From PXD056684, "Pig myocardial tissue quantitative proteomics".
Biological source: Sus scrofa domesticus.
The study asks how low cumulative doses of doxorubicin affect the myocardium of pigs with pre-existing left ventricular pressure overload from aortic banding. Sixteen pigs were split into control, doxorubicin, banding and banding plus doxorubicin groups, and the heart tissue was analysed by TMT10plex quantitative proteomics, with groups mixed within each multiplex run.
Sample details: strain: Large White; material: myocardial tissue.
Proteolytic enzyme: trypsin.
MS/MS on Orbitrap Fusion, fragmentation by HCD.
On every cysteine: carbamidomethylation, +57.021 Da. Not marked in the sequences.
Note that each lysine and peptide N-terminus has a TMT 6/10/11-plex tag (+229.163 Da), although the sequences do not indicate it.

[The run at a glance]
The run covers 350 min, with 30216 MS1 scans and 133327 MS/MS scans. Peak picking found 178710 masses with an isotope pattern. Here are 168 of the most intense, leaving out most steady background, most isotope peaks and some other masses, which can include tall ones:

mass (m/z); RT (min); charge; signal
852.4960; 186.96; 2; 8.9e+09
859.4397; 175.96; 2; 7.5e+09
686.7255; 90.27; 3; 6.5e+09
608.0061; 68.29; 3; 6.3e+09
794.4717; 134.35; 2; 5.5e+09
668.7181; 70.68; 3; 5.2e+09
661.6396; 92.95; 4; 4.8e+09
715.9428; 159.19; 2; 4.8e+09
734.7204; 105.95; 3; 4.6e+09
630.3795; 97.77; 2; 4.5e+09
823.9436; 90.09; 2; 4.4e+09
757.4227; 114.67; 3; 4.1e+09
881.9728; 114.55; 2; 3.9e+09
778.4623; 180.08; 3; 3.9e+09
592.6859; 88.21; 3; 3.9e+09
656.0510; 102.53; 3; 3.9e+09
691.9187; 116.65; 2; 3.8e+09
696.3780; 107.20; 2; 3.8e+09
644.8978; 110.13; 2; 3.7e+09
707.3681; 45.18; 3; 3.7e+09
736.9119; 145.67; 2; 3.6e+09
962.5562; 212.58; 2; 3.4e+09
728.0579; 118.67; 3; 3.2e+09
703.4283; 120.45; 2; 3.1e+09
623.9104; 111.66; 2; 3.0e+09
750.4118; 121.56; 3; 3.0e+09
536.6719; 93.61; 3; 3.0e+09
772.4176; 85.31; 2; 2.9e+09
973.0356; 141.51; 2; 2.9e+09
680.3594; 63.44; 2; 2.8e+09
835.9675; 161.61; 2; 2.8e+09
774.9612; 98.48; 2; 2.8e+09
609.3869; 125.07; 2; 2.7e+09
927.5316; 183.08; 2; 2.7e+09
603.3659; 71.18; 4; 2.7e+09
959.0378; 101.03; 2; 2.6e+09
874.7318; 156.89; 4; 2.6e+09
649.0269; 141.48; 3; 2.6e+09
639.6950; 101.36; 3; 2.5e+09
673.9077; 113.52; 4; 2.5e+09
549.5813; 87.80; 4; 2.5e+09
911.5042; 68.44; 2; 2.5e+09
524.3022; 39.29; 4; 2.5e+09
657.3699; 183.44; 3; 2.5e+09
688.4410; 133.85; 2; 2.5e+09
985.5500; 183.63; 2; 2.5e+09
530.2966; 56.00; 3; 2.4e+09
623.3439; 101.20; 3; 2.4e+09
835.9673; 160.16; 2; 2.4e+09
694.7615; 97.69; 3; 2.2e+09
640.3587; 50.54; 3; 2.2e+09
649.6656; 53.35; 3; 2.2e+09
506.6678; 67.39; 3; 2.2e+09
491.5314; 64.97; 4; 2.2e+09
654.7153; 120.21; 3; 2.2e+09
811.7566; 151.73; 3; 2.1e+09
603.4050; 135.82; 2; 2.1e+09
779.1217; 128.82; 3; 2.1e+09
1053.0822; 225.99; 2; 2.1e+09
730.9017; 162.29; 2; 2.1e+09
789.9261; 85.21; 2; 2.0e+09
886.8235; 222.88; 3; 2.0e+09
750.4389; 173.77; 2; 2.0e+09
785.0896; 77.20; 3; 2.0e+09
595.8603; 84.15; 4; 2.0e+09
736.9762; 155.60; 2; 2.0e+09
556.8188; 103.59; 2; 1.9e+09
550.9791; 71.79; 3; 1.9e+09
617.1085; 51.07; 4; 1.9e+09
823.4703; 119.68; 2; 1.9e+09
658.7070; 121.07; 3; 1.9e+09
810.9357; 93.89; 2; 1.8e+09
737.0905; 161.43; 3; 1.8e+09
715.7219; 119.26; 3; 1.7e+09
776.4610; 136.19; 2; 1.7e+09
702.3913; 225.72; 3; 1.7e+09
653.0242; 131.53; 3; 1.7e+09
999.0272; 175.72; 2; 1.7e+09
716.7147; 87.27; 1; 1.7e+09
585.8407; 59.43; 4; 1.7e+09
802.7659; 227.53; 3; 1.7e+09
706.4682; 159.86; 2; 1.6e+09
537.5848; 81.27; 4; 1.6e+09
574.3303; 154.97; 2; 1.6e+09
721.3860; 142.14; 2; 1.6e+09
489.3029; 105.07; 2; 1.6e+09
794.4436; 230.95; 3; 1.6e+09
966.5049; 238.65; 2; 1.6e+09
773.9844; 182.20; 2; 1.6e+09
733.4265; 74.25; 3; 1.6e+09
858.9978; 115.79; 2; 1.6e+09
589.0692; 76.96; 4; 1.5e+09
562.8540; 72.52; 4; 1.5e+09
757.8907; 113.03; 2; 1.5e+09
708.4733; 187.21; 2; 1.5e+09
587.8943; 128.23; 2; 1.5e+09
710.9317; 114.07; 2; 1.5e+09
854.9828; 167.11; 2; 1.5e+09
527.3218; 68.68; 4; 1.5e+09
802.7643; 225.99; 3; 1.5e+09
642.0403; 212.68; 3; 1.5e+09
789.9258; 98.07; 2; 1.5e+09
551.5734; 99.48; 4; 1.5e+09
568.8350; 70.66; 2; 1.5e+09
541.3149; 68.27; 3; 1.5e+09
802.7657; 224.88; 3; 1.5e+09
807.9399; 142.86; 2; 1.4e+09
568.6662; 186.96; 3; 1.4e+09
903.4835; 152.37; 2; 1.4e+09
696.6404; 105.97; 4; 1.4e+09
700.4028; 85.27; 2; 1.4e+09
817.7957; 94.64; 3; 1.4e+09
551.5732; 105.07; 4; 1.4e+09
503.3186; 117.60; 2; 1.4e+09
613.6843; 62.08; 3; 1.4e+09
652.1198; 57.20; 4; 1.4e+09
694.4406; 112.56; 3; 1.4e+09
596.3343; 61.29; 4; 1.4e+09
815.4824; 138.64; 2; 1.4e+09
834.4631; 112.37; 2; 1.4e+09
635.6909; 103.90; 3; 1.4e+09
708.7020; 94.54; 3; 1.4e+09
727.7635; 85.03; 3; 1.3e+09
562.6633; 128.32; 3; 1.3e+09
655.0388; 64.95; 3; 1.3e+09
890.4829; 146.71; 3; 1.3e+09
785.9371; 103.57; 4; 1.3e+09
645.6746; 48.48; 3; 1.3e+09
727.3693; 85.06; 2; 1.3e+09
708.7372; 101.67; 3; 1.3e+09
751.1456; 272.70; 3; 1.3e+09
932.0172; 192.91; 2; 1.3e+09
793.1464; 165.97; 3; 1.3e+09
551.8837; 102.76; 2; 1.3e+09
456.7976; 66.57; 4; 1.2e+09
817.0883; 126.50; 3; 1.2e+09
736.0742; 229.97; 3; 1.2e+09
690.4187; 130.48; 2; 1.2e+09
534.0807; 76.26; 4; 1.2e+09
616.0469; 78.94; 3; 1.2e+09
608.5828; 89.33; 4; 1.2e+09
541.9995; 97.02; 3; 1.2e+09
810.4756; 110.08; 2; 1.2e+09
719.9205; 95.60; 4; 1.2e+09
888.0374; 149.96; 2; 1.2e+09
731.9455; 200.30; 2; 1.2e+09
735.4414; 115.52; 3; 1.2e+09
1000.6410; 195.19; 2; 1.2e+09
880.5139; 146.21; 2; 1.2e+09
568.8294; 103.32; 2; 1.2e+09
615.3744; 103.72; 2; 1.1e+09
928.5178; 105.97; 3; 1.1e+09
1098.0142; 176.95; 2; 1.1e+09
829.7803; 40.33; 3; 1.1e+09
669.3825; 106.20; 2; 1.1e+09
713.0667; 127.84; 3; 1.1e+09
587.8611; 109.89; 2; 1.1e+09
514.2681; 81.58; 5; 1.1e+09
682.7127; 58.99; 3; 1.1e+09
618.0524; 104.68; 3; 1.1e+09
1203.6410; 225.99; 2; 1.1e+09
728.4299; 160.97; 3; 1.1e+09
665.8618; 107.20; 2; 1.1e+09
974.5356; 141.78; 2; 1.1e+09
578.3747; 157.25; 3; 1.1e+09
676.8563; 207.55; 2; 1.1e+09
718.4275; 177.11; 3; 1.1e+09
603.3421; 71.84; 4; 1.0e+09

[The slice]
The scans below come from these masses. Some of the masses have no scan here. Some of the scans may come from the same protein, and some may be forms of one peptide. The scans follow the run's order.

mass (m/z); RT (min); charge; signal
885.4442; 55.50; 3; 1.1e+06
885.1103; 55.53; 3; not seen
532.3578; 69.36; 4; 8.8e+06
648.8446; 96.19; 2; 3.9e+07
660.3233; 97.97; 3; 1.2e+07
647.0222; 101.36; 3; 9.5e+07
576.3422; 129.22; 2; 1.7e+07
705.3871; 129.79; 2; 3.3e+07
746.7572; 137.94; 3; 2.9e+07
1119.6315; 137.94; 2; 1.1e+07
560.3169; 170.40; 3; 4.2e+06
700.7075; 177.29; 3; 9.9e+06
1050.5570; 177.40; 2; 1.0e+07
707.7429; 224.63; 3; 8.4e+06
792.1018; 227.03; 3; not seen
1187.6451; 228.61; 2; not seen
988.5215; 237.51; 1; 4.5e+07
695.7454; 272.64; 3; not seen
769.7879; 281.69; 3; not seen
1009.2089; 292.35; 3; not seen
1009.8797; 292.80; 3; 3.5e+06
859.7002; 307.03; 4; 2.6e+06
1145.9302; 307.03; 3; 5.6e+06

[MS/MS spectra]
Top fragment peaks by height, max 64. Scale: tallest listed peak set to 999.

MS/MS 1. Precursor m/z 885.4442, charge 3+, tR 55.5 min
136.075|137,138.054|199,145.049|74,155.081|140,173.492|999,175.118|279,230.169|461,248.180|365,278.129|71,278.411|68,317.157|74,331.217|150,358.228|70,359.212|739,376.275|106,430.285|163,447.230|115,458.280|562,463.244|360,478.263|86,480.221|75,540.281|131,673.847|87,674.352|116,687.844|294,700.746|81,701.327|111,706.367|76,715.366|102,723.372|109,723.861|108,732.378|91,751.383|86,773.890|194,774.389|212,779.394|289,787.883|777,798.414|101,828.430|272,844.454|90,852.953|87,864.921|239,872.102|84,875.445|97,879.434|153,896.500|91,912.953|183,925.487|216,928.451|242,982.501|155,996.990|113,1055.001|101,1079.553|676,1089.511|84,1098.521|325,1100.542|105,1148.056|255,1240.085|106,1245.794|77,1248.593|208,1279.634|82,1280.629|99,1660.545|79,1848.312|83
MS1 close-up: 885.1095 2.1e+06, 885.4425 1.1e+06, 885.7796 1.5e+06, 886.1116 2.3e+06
Possible sequences:
- EVPGADRYQEAEPGPPGGAVGSQR with an M+1 precursor	99%
Marked peaks: 136.075 = imm. Y | 155.081 = internal PG | 175.118 = y1 | 230.169 = intact tag | 331.217 = a1 | 359.212 = b1 | 430.285 = a2 | 447.230 = y4 | 458.280 = b2 | 463.244 = y10++ | 540.281 = y12++ | 674.352 = y7 | 687.844 = b10++ | 787.883 = b12++ | 798.414 = b6 | 828.430 = y9 | 864.921 = b14++ | 879.434 = precursor-NH3+++ | 925.487 = y10 | 928.451 = y18++ | 982.501 = y11 | 1079.553 = y12 | 1089.511 = y22-H2O++ | 1098.521 = y22++ | 1148.056 = y23++ | 1279.634 = y14 | 1280.629 = y14 isotope

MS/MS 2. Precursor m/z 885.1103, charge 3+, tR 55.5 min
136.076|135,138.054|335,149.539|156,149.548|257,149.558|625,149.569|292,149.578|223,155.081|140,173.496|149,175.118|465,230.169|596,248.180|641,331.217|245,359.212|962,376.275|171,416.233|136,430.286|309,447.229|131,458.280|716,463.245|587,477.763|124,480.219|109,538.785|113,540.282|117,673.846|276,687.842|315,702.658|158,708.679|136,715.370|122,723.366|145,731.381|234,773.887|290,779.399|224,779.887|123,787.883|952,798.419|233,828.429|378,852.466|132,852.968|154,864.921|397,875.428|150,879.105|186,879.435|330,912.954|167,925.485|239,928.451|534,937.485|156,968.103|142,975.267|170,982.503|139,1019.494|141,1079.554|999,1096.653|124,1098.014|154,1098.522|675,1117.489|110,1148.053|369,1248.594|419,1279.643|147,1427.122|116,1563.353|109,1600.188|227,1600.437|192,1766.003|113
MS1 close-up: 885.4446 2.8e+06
Possible sequences:
- EVPGADRYQEAEPGPPGGAVGSQR	99%
Marked peaks: 136.076 = imm. Y | 155.081 = internal PG | 175.118 = y1 | 230.169 = intact tag | 331.217 = a1 | 359.212 = b1 | 430.286 = a2 | 447.229 = y4 | 458.280 = b2 | 463.245 = y10++ | 477.763 = b7++ | 540.282 = y12++ | 687.842 = b10++ | 723.366 = b11++ | 731.381 = y8 | 787.883 = b12++ | 798.419 = b6 | 828.429 = y9 | 864.921 = b14++ | 879.105 = precursor-H2O+++ | 879.435 = precursor-NH3+++ | 925.485 = y10 | 928.451 = y18++ | 937.485 = b7-NH3 | 982.503 = y11 | 1079.554 = y12 | 1098.522 = y22++ | 1148.053 = y23++ | 1279.643 = y14

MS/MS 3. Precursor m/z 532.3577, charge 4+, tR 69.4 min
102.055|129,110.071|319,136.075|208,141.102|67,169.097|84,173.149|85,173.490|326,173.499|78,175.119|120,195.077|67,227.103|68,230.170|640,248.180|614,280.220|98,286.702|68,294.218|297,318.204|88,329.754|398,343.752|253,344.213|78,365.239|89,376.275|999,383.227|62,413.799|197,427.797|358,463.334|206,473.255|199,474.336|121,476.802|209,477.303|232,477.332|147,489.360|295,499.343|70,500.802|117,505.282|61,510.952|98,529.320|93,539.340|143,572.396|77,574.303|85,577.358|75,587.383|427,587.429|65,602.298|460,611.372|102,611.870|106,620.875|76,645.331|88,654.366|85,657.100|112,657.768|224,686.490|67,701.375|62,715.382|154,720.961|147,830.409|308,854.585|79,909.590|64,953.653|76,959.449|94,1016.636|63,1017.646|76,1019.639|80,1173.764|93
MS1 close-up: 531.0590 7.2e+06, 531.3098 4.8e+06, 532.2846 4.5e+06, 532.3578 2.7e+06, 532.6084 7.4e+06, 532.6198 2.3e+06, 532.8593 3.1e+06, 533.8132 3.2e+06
Possible sequences:
- KVPAVPETLKK	95%
Marked peaks: 102.055 = imm. E | 230.170 = intact tag | 294.218 = b1++ | 343.752 = b2++ | 376.275 = y1 | 427.797 = b4++ | 474.336 = y4++ | 477.332 = b5++ | 572.396 = internal TLK | 587.383 = y6++ | 587.429 = b1 | 686.490 = b2 | 720.961 = y9++ | 854.585 = b4 | 953.653 = b5 | 1173.764 = y6

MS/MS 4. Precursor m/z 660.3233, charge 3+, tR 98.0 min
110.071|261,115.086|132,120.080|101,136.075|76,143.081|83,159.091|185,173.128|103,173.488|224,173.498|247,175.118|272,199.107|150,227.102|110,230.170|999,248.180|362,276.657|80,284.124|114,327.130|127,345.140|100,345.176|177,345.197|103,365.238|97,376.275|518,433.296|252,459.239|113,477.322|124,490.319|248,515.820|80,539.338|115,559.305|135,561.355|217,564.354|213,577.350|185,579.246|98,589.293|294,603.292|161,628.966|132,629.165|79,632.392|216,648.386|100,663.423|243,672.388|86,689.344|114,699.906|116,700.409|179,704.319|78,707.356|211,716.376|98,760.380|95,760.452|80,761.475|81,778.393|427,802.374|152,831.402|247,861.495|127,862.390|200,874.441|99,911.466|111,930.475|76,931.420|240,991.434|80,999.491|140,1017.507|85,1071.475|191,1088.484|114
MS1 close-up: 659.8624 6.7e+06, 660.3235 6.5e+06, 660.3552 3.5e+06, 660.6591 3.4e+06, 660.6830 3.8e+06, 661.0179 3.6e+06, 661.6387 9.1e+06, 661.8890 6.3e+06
Possible sequences:
- DNFTAIPEGTN[+0.9840]GVEER	99%
Marked peaks: 120.080 = imm. F | 175.118 = y1 | 230.170 = intact tag | 284.124 = internal PEG | 345.197 = b1 | 459.239 = b2 | 589.293 = y5 | 689.344 = b4-H2O | 704.319 = y6 | 707.356 = b4 | 760.380 = b5-H2O | 778.393 = b5 | 862.390 = y8 | 991.434 = y9 | 1088.484 = y10

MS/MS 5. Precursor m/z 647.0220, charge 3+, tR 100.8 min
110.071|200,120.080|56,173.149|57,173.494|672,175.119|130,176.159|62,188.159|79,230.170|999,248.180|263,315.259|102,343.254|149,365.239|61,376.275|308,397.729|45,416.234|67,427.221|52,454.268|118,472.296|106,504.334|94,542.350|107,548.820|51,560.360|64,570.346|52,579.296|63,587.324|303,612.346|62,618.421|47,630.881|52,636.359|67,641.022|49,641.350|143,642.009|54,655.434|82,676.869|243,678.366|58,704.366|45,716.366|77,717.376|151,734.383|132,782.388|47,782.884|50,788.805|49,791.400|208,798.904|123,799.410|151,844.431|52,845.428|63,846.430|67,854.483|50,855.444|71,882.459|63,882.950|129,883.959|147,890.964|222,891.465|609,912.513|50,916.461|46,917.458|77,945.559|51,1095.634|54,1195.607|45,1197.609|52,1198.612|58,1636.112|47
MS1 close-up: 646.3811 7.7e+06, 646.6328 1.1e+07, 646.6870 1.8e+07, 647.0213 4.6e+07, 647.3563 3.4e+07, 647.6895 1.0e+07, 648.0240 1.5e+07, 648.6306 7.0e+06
Possible sequences:
- EIDEYITQARDK	85%
- IEDEYITQARDK	5%
Marked peaks for the first candidate: 230.170 = intact tag | 376.275 = y1 | 472.296 = b2 | 587.324 = b3 | 612.346 = y8++ | 641.022 = precursor-H2O+++ | 641.350 = precursor-NH3+++ | 676.869 = y9++ | 716.366 = b4 | 734.383 = y10++ | 782.388 = b11++ | 782.884 = b11++ isotope

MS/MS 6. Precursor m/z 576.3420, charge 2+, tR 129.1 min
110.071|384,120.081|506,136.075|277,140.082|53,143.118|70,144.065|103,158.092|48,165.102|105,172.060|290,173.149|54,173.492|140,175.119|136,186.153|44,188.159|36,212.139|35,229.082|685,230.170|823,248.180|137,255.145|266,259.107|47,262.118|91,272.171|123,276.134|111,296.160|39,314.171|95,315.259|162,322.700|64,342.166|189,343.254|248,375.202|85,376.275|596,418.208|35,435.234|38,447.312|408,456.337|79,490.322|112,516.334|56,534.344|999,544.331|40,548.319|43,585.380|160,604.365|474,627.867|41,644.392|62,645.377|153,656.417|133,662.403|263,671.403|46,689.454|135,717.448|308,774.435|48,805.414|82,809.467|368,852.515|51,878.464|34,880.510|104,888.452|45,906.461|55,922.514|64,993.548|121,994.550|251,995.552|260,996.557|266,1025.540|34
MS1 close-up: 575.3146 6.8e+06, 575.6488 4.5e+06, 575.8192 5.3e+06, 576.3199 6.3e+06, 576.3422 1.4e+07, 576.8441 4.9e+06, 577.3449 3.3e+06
Possible sequences:
- IFNLYPR	99%
Marked peaks: 120.081 = imm. F | 136.075 = imm. Y | 158.092 = y1-NH3 | 175.119 = y1 | 230.170 = intact tag | 255.145 = y2-NH3 | 272.171 = y2 | 315.259 = a1 | 343.254 = b1 | 375.202 = internal FNL | 418.208 = y3-NH3 | 435.234 = y3 | 490.322 = b2 | 548.319 = y4 | 604.365 = b3 | 689.454 = a4 | 717.448 = b4 | 852.515 = a5 | 880.510 = b5

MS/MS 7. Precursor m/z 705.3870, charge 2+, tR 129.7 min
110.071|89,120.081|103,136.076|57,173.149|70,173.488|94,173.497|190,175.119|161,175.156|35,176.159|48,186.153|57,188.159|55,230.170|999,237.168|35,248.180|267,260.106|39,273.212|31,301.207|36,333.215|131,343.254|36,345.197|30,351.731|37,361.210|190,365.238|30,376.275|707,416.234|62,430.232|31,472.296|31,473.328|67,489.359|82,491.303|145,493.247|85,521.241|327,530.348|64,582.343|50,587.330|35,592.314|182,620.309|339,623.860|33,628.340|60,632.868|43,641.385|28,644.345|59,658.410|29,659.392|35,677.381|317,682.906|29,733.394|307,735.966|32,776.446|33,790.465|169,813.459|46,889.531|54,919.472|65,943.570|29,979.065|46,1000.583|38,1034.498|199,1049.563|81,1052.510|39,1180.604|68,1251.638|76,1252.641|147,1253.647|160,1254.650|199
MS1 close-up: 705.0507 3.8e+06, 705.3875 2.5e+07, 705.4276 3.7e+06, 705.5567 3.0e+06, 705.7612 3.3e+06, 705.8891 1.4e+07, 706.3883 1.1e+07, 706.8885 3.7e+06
Possible sequences:
- MCVIWDK	99%
Marked peaks: 230.170 = intact tag | 260.106 = internal CV | 333.215 = a1 | 361.210 = b1 | 376.275 = y1 | 491.303 = y2 | 493.247 = a2 | 521.241 = b2 | 592.314 = a3 | 620.309 = b3 | 677.381 = y3 | 733.394 = b4 | 790.465 = y4 | 889.531 = y5 | 919.472 = b5 | 1034.498 = b6 | 1049.563 = y6

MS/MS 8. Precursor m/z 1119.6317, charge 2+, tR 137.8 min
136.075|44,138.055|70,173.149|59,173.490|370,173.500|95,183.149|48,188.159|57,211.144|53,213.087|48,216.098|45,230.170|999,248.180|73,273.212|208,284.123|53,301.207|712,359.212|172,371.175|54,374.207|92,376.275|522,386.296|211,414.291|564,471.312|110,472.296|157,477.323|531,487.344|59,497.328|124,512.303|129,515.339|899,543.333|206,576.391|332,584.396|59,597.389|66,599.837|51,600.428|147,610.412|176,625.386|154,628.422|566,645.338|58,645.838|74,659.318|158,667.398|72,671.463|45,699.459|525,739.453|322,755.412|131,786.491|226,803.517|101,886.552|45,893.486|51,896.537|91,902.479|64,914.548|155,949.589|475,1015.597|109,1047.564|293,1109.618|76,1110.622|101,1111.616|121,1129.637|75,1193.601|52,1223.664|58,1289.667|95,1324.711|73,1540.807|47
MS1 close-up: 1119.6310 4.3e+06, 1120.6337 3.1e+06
Possible sequences:
- AITIASQTNCPLYVTK	99%
Marked peaks: 136.075 = imm. Y | 183.149 = internal PL-CO | 211.144 = internal PL | 216.098 = internal SQ | 230.170 = intact tag | 273.212 = a1 | 301.207 = b1 | 371.175 = internal CPL | 374.207 = internal PLY | 376.275 = y1 | 386.296 = a2 | 414.291 = b2 | 477.323 = y2 | 487.344 = a3 | 497.328 = b3-H2O | 515.339 = b3 | 576.391 = y3 | 600.428 = a4 | 610.412 = b4-H2O | 628.422 = b4 | 671.463 = a5 | 699.459 = b5 | 739.453 = y4 | 786.491 = b6 | 886.552 = a7 | 896.537 = b7-H2O | 914.548 = b7 | 949.589 = y6 | 1015.597 = b8 | 1109.618 = y7 | 1110.622 = precursor-H2O++ | 1129.637 = b9 | 1223.664 = y8 | 1289.667 = b10 | 1324.711 = y9
Likely co-fragmented peptide: ELAPDFYQPGPEYQK, charge 2, m/z 1120.58; its peaks: 472.296 = b2 | 543.333 = b3 | 667.398 = y3 | 755.412 = b5 | 893.486 = y5 | 902.479 = b6 | 1047.564 = y7 | 1193.601 = b8

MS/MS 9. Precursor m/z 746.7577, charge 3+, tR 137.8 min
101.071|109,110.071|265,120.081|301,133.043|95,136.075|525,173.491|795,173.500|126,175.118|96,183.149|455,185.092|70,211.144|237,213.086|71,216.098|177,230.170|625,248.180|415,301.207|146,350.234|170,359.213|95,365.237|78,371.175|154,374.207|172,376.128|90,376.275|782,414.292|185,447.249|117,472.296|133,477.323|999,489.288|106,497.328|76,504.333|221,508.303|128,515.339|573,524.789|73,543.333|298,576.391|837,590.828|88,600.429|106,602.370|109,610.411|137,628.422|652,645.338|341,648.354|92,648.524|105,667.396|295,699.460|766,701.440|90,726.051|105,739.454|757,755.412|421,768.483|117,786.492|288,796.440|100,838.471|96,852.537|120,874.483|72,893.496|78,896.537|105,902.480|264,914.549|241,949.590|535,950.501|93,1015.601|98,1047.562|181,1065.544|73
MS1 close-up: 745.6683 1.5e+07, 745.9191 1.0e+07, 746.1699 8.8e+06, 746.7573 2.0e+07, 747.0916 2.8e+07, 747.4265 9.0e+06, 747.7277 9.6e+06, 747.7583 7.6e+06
The same neutral mass as scan 8, in a different charge state and at about the same time. Shared peaks include that scan's b6, b7, b8, y1, y2, y3, y4 and y6.
Possible sequences:
- AITIASQTNCPLYVTK	99%
Marked peaks: 101.071 = imm. Q | 133.043 = imm. C(cam) | 136.075 = imm. Y | 183.149 = internal PL-CO | 211.144 = internal PL | 216.098 = internal SQ | 230.170 = intact tag | 301.207 = b1 | 371.175 = internal CPL | 374.207 = internal PLY | 376.128 = internal TNC | 376.275 = y1 | 414.292 = b2 | 477.323 = y2 | 497.328 = b3-H2O | 515.339 = b3 | 576.391 = y3 | 600.429 = a4 | 610.411 = b4-H2O | 628.422 = b4 | 699.460 = b5 | 739.454 = y4 | 768.483 = b6-H2O | 786.492 = b6 | 852.537 = y5 | 896.537 = b7-H2O | 914.549 = b7 | 949.590 = y6 | 1015.601 = b8
Likely co-fragmented peptide: ELAPDFYQPGPEYQK, charge 3, m/z 747.39; its peaks: 472.296 = b2 | 504.333 = y2 | 543.333 = b3 | 667.396 = y3 | 755.412 = b5 | 796.440 = y4 | 893.496 = y5 | 902.480 = b6 | 1047.562 = y7 | 1065.544 = b7

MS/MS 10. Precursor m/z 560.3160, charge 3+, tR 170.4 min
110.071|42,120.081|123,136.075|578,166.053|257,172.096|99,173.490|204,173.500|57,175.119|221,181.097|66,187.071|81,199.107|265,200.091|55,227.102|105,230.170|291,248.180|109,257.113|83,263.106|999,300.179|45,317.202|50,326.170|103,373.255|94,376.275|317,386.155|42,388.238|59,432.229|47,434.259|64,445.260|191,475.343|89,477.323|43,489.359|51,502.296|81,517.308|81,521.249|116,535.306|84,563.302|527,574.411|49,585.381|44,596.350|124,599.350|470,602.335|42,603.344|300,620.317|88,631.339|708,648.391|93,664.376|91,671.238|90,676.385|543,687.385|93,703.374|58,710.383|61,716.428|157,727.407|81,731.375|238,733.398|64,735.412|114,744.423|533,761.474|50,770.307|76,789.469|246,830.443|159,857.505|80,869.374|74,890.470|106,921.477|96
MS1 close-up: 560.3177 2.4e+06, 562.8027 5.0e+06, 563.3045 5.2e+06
Possible sequences:
- GFELLYQPEVVR	99%
Marked peaks: 120.081 = imm. F | 136.075 = imm. Y | 175.119 = y1 | 230.170 = intact tag | 300.179 = y5++ | 326.170 = internal PEV | 373.255 = y3 | 434.259 = b2 | 502.296 = y4 | 535.306 = a3 | 563.302 = b3 | 599.350 = y5 | 648.391 = a4 | 676.385 = b4 | 710.383 = y6-NH3 | 727.407 = y6 | 761.474 = a5 | 789.469 = b5 | 890.470 = y7

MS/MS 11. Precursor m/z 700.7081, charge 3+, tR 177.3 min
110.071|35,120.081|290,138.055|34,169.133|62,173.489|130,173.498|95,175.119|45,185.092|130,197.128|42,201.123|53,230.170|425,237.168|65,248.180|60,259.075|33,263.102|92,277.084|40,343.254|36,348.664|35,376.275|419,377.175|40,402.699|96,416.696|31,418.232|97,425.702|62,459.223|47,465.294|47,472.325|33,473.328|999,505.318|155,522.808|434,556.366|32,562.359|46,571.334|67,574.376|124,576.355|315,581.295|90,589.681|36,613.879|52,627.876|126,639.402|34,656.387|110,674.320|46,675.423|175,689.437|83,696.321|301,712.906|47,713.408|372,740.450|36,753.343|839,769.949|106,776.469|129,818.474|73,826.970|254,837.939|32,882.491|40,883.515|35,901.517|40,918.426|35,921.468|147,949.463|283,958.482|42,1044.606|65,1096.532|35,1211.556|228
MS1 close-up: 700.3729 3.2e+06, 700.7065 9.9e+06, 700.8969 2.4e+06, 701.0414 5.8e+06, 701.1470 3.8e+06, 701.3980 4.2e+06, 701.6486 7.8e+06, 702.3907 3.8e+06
Possible sequences:
- GMYDGPVFDLTTTPK	99%
Marked peaks: 120.081 = imm. F | 169.133 = internal PV-CO | 197.128 = internal PV | 230.170 = intact tag | 237.168 = y2++ | 263.102 = internal FD | 376.275 = y1 | 418.232 = b2 | 459.223 = internal PVFD | 473.328 = y2 | 556.366 = y3-H2O | 574.376 = y3 | 581.295 = b3 | 675.423 = y4 | 696.321 = b4 | 753.343 = b5 | 776.469 = y5 | 921.468 = a7 | 949.463 = b7 | 1096.532 = b8 | 1211.556 = b9

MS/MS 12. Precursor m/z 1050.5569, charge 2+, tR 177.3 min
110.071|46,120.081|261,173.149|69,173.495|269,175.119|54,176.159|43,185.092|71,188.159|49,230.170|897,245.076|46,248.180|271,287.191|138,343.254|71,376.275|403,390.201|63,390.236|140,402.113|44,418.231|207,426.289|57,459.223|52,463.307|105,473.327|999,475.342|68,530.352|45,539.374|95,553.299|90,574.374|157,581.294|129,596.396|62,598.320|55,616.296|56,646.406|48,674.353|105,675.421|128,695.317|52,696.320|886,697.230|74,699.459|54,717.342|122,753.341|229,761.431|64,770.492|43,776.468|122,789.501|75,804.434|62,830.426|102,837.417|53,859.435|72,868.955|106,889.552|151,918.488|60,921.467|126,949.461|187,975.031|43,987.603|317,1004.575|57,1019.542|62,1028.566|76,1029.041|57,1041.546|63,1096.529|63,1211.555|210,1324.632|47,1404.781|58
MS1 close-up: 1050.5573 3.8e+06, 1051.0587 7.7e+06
Same neutral mass as scan 11, at another charge and at about the same time. The peaks in common include scan 11's b7, b8, b9, y1, y2, y3, y4 and y5.
Possible sequences:
- GMYDGPVFDLTTTPK	99%
Marked peaks: 120.081 = imm. F | 230.170 = intact tag | 287.191 = b1 | 376.275 = y1 | 390.236 = a2 | 418.231 = b2 | 459.223 = internal PVFD | 473.327 = y2 | 553.299 = a3 | 574.374 = y3 | 581.294 = b3 | 675.421 = y4 | 696.320 = b4 | 753.341 = b5 | 776.468 = y5 | 889.552 = y6 | 921.467 = a7 | 949.461 = b7 | 1004.575 = y7 | 1041.546 = precursor-H2O++ | 1096.529 = b8 | 1211.555 = b9 | 1324.632 = b10 | 1404.781 = y11

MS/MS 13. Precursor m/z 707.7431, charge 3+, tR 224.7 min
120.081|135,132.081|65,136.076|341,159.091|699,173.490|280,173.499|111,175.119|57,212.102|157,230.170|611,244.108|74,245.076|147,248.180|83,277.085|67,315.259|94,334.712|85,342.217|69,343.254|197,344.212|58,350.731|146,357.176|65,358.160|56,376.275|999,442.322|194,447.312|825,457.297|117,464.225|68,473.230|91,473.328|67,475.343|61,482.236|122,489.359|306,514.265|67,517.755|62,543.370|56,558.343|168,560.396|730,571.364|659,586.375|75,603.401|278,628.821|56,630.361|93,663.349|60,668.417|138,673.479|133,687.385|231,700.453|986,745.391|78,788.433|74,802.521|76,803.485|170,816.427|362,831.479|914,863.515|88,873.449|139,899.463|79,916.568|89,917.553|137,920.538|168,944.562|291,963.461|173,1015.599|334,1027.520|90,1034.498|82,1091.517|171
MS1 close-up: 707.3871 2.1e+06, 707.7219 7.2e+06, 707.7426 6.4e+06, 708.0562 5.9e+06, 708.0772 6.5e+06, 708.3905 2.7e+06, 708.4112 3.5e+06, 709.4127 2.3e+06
Possible sequences:
- IVEPYIAWGYPNLK	99%
Marked peaks: 136.076 = imm. Y | 159.091 = imm. W | 212.102 = internal PN | 230.170 = intact tag | 244.108 = internal WG | 315.259 = a1 | 342.217 = y4-NH3++ | 343.254 = b1 | 350.731 = y4++ | 376.275 = y1 | 442.322 = b2 | 489.359 = y2 | 543.370 = a3 | 571.364 = b3 | 586.375 = y3-NH3 | 603.401 = y3 | 668.417 = b4 | 700.453 = y4 | 803.485 = a5 | 831.479 = b5 | 863.515 = y5 | 916.568 = a6 | 920.538 = y6 | 944.562 = b6 | 1015.599 = b7
Likely co-fragmented peptide: NLTEEM[+15.9949]AGLDEIIAK, charge 3, m/z 707.72; its peaks: 447.312 = y2 | 457.297 = b2 | 558.343 = b3 | 560.396 = y3 | 673.479 = y4 | 687.385 = b4 | 802.521 = y5 | 816.427 = b5 | 917.553 = y6 | 963.461 = b6 | 1034.498 = b7 | 1091.517 = b8

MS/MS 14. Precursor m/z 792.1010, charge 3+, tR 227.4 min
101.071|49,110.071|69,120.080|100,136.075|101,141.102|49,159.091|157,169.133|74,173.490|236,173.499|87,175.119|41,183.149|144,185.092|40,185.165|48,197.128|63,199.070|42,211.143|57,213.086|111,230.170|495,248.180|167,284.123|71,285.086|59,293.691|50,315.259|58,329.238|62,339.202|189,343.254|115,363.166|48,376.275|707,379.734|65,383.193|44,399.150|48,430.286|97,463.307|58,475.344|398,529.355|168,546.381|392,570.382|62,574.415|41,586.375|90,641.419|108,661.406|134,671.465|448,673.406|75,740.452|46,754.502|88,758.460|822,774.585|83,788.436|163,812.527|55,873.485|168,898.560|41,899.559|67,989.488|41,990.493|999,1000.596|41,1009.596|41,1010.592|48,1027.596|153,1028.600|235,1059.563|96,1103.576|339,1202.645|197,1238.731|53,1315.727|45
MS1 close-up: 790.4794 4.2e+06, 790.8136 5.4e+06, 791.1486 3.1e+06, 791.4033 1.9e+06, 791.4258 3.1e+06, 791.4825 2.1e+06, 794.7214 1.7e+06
Possible sequences:
- ISVGSDSDLVIWDPDAVK	99%
Marked peaks: 159.091 = imm. W | 185.092 = internal DP-CO | 213.086 = internal DP | 230.170 = intact tag | 284.123 = internal PDA | 315.259 = a1 | 343.254 = b1 | 376.275 = y1 | 379.734 = y5++ | 383.193 = internal PDAV | 399.150 = internal DPDA | 430.286 = b2 | 475.344 = y2 | 529.355 = b3 | 546.381 = y3 | 586.375 = b4 | 661.406 = y4 | 673.406 = b5 | 740.452 = y5-H2O | 758.460 = y5 | 788.436 = b6 | 873.485 = y6 | 990.493 = b8 | 1059.563 = y7 | 1103.576 = b9 | 1202.645 = b10 | 1315.727 = b11

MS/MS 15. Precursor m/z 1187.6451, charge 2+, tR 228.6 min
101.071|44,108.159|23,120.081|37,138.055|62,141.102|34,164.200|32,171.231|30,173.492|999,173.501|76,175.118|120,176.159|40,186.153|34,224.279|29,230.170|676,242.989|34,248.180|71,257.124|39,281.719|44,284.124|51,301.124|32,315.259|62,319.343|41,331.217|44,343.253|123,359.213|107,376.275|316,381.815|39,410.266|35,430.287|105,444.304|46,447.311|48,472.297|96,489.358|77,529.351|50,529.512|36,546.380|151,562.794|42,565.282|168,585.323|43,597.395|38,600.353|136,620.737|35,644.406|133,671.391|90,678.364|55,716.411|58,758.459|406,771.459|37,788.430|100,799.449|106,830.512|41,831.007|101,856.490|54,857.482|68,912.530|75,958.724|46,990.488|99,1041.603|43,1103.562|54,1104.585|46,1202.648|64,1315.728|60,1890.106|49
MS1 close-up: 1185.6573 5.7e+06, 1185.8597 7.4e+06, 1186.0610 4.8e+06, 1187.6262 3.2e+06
The same neutral mass as scan 14, at another charge. Recurring here: that scan's b6, b8, b9, b10, b11, y1, y3 and y5.
Possible sequences:
- ISVGSDSDLVIWDPDAVK	98%
Marked peaks: 230.170 = intact tag | 284.124 = internal PDA | 315.259 = a1 | 343.253 = b1 | 376.275 = y1 | 430.287 = b2 | 529.351 = b3 | 546.380 = y3 | 758.459 = y5 | 788.430 = b6 | 990.488 = b8 | 1103.562 = b9 | 1202.648 = b10 | 1315.728 = b11

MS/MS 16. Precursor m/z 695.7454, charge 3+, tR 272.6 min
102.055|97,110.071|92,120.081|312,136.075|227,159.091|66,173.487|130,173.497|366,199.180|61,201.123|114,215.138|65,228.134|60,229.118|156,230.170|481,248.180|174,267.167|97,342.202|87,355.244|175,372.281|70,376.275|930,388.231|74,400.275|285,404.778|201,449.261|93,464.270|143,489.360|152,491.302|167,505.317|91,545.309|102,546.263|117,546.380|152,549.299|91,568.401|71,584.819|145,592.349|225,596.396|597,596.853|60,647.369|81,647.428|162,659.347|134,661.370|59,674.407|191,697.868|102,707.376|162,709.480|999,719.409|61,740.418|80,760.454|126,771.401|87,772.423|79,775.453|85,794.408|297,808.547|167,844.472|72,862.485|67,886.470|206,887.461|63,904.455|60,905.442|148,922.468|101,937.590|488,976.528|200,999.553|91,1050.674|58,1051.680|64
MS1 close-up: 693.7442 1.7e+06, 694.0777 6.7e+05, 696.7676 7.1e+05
Possible sequences:
- GLPVLVELLQSDTDK	99%
Marked peaks: 102.055 = imm. E | 201.123 = internal VE-CO | 229.118 = internal VE | 230.170 = intact tag | 342.202 = internal LVE | 372.281 = a2 | 376.275 = y1 | 400.275 = b2 | 491.302 = y2 | 568.401 = a4 | 592.349 = y3 | 596.396 = b4 | 707.376 = y4 | 709.480 = b5 | 794.408 = y5 | 808.547 = b6 | 904.455 = y6-H2O | 905.442 = y6-NH3 | 922.468 = y6 | 937.590 = b7 | 1050.674 = b8 | 1051.680 = b8 isotope
Likely co-fragmented peptide: FSPLTSNLINLLAENGR, charge 3, m/z 696.73; its peaks: 464.270 = b2 | 546.263 = y5 | 659.347 = y6 | 674.407 = b4 | 775.453 = b5 | 862.485 = b6 | 886.470 = y8 | 976.528 = b7 | 999.553 = y9

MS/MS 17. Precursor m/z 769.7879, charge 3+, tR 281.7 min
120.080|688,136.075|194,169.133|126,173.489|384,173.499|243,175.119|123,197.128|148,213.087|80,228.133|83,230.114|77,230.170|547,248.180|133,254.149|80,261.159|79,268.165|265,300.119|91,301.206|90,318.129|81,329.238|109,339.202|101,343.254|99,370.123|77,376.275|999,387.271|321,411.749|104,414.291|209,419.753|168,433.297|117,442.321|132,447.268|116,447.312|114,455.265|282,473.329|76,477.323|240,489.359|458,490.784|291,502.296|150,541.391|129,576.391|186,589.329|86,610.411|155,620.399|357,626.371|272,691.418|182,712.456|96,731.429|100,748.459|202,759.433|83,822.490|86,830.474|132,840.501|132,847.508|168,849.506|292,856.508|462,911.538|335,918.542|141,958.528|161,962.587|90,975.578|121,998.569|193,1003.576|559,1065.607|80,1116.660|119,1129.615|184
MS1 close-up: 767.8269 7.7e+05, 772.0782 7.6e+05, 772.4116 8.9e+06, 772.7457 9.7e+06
Possible sequences:
- VLVGGGSGFIGTALTQMLK	99%
Marked peaks: 120.080 = imm. F | 230.114 = internal GTA | 230.170 = intact tag | 329.238 = b1 | 376.275 = y1 | 442.321 = b2 | 489.359 = y2 | 541.391 = b3 | 620.399 = y3 | 712.456 = b6 | 731.429 = y4-NH3 | 748.459 = y4 | 849.506 = y5 | 856.508 = b8 | 962.587 = y6 | 975.578 = a9 | 1003.576 = b9 | 1116.660 = b10

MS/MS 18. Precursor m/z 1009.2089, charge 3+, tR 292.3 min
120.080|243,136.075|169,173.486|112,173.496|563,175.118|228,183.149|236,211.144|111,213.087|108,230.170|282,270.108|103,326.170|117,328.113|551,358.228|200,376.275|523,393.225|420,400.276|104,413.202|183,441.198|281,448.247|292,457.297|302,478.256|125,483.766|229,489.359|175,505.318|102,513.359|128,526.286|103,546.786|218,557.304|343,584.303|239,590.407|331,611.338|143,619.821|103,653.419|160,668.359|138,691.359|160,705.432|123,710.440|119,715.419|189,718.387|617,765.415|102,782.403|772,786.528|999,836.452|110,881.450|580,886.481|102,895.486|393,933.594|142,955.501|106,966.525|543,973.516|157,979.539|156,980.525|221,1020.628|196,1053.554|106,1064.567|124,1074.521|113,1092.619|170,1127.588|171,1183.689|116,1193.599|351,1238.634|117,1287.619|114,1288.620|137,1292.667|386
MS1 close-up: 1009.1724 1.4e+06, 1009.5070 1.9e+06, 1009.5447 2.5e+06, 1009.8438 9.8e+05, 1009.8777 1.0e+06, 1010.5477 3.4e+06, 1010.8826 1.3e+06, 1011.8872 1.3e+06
Possible sequences:
- QVPVGPDGLPLLDGGPPLGPFTDGPLDR	90%
Marked peaks: 120.080 = imm. F | 175.118 = y1 | 230.170 = intact tag | 358.228 = b1 | 457.297 = b2 | 557.304 = y5 | 653.419 = b4 | 691.359 = y13++ | 710.440 = b5 | 979.539 = b8 | 1074.521 = y10 | 1092.619 = b9
Likely co-fragmented peptide: YFAGNLASGGAAGATSLCFVYPLDFAR, charge 3, m/z 1009.18; its peaks: 393.225 = y3 | 611.338 = b3 | 668.359 = b4 | 718.387 = y6 | 782.403 = b5 | 881.450 = y7 | 895.486 = b6 | 966.525 = b7 | 980.525 = y8 | 1053.554 = b8 | 1127.588 = y9 | 1238.634 = b11 | 1287.619 = y10

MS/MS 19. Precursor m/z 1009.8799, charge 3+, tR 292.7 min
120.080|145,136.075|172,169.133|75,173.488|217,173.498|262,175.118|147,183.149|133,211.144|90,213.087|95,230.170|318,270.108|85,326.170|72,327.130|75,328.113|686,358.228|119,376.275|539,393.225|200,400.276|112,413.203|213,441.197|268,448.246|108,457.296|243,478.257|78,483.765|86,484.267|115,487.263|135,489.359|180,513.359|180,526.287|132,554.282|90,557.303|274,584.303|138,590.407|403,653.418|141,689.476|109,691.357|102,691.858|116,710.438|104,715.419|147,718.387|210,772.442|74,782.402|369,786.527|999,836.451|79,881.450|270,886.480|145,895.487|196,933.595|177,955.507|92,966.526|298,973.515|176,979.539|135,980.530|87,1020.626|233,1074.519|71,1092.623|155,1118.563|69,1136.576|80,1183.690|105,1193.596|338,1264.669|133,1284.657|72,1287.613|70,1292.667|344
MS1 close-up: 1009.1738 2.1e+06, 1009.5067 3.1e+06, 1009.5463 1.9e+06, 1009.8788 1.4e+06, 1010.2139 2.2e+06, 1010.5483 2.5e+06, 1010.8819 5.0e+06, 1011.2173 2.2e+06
Possible sequences:
- QVPVGPDGLPLLDGGPPLGPFTDGPLDR with an M+2 precursor	90%
Marked peaks: 120.080 = imm. F | 175.118 = y1 | 230.170 = intact tag | 358.228 = b1 | 457.296 = b2 | 557.303 = y5 | 653.418 = b4 | 691.357 = y13++ | 691.858 = y13++ isotope | 710.438 = b5 | 979.539 = b8 | 1074.519 = y10 | 1092.623 = b9 | 1284.657 = y12

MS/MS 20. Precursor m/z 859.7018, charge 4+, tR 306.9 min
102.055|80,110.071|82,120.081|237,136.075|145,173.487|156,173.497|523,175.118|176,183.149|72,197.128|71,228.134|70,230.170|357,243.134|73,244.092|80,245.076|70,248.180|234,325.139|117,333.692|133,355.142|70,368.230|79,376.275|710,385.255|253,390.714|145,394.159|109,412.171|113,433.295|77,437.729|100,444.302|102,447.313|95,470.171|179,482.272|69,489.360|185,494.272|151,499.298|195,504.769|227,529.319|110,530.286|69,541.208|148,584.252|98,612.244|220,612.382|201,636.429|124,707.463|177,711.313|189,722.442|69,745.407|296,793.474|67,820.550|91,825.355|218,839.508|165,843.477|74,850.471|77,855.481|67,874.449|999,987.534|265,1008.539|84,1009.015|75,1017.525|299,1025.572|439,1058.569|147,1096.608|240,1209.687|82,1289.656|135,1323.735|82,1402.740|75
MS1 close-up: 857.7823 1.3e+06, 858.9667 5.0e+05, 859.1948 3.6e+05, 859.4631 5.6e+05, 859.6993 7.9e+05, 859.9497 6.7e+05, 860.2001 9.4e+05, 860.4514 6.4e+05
Possible sequences:
- ITWDELASSGLPPCDAAVNLAGENILNPLR	99%
Marked peaks: 102.055 = imm. E | 175.118 = y1 | 228.134 = internal NL | 230.170 = intact tag | 243.134 = internal EL | 244.092 = internal EN | 245.076 = internal DE | 355.142 = internal PPC | 368.230 = y3-NH3 | 385.255 = y3 | 444.302 = b2 | 470.171 = internal PPCD | 482.272 = y4-NH3 | 499.298 = y4 | 541.208 = internal PPCDA | 612.244 = internal PPCDAA | 612.382 = y5 | 745.407 = b4 | 839.508 = y7 | 874.449 = b5 | 987.534 = b6 | 1008.539 = y9-NH3 | 1009.015 = y19-NH3++ | 1017.525 = y19++ | 1025.572 = y9 | 1058.569 = b7 | 1096.608 = y10 | 1209.687 = y11 | 1289.656 = b10 | 1323.735 = y12 | 1402.740 = b11

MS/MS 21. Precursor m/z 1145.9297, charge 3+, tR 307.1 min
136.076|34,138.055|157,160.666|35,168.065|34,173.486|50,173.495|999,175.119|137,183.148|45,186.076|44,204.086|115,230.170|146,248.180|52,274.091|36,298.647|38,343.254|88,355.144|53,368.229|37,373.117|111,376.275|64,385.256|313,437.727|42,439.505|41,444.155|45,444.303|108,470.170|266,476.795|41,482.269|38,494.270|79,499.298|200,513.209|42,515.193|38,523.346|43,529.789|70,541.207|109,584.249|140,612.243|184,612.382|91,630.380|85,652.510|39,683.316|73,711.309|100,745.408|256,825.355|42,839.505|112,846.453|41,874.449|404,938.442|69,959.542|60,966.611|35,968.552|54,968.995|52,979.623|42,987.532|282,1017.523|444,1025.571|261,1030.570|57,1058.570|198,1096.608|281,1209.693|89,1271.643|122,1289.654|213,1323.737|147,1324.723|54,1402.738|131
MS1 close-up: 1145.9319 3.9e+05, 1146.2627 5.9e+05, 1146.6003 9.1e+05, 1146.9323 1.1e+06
Same neutral mass as scan 20, in a different charge state and at about the same time. The peaks in common include that scan's y4, y5, y7, y9, y10, y11, y12 and y19++.
Possible sequences:
- ITWDELASSGLPPCDAAVNLAGENILNPLR	99%
Marked peaks: 175.119 = y1 | 230.170 = intact tag | 343.254 = b1 | 355.144 = internal PPC | 368.229 = y3-NH3 | 373.117 = internal PCD | 385.256 = y3 | 444.155 = internal PCDA | 444.303 = b2 | 470.170 = internal PPCD | 482.269 = y4-NH3 | 499.298 = y4 | 515.193 = internal PCDAA | 541.207 = internal PPCDA | 612.243 = internal PPCDAA | 612.382 = y5 | 630.380 = b3 | 745.408 = b4 | 839.505 = y7 | 846.453 = a5 | 874.449 = b5 | 959.542 = a6 | 968.552 = y8 | 968.995 = y18++ | 987.532 = b6 | 1017.523 = y19++ | 1025.571 = y9 | 1030.570 = a7 | 1058.570 = b7 | 1096.608 = y10 | 1209.693 = y11 | 1271.643 = b10-H2O | 1289.654 = b10 | 1323.737 = y12 | 1402.738 = b11

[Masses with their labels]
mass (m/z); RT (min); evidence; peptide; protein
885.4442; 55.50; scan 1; EVPGADRYQEAEPGPPGGAVGSQR with an M+1 precursor; ARVCF
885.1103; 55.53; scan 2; EVPGADRYQEAEPGPPGGAVGSQR; ARVCF
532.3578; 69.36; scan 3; KVPAVPETLKK; RPL7
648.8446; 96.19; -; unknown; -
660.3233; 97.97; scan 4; DNFTAIPEGTN[+0.9840]GVEER; Dihydropyrimidinase-related protein 3 (A0A480J4N5)
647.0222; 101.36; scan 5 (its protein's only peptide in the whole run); EIDEYITQARDK; REEP2 (rests on one peptide)
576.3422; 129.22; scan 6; IFNLYPR; Dihydropyrimidinase-related protein 3 (A0A480J4N5)
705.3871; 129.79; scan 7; MCVIWDK; Dihydropyrimidinase-related protein 3 (A0A480J4N5)
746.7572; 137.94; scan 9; AITIASQTNCPLYVTK; Dihydropyrimidinase-related protein 3 (A0A480J4N5)
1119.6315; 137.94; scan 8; AITIASQTNCPLYVTK; Dihydropyrimidinase-related protein 3 (A0A480J4N5)
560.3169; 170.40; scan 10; GFELLYQPEVVR; ARVCF
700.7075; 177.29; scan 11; GMYDGPVFDLTTTPK; Dihydropyrimidinase-related protein 3 (A0A480J4N5)
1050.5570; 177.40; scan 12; GMYDGPVFDLTTTPK; Dihydropyrimidinase-related protein 3 (A0A480J4N5)
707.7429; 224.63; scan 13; IVEPYIAWGYPNLK; RPL7
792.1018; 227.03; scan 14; ISVGSDSDLVIWDPDAVK; Dihydropyrimidinase-related protein 3 (A0A480J4N5)
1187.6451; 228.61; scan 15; ISVGSDSDLVIWDPDAVK; Dihydropyrimidinase-related protein 3 (A0A480J4N5)
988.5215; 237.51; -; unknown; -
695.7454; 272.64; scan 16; GLPVLVELLQSDTDK; ARVCF
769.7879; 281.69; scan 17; VLVGGGSGFIGTALTQMLK; Epimerase family protein SDR39U1 (A0A4X1STU7)
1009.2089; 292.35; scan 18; QVPVGPDGLPLLDGGPPLGPFTDGPLDR; ARVCF
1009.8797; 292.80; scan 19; QVPVGPDGLPLLDGGPPLGPFTDGPLDR with an M+2 precursor; ARVCF
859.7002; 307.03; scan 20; ITWDELASSGLPPCDAAVNLAGENILNPLR; Epimerase family protein SDR39U1 (A0A4X1STU7)
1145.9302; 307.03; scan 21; ITWDELASSGLPPCDAAVNLAGENILNPLR; Epimerase family protein SDR39U1 (A0A4X1STU7)

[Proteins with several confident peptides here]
- Scans 1, 2, 10, 16, 18 and 19: 4 peptides of ARVCF delta catenin family member (ARVCF, A0A4X1UPB5). These scans cover residues 138-165, 583-606, 652-663 and 708-722 of its 961 residues.
- Scans 3 and 13: 2 peptides of Large ribosomal subunit protein uL30 (RPL7, A0A8W4FHN2). These scans cover residues 11-21 and 140-153 of its 253 residues.
- Scans 4, 6, 7, 8, 9, 11, 12, 14 and 15: 6 peptides of Dihydropyrimidinase-related protein 3 (A0A480J4N5). These scans cover residues 353-368, 460-482, 505-511, 515-532 and 611-625 of its 684 residues.
- Scans 17, 20 and 21: 2 peptides of Epimerase family protein SDR39U1 (A0A4X1STU7). These scans cover residues 3-21 and 39-68 of its 386 residues.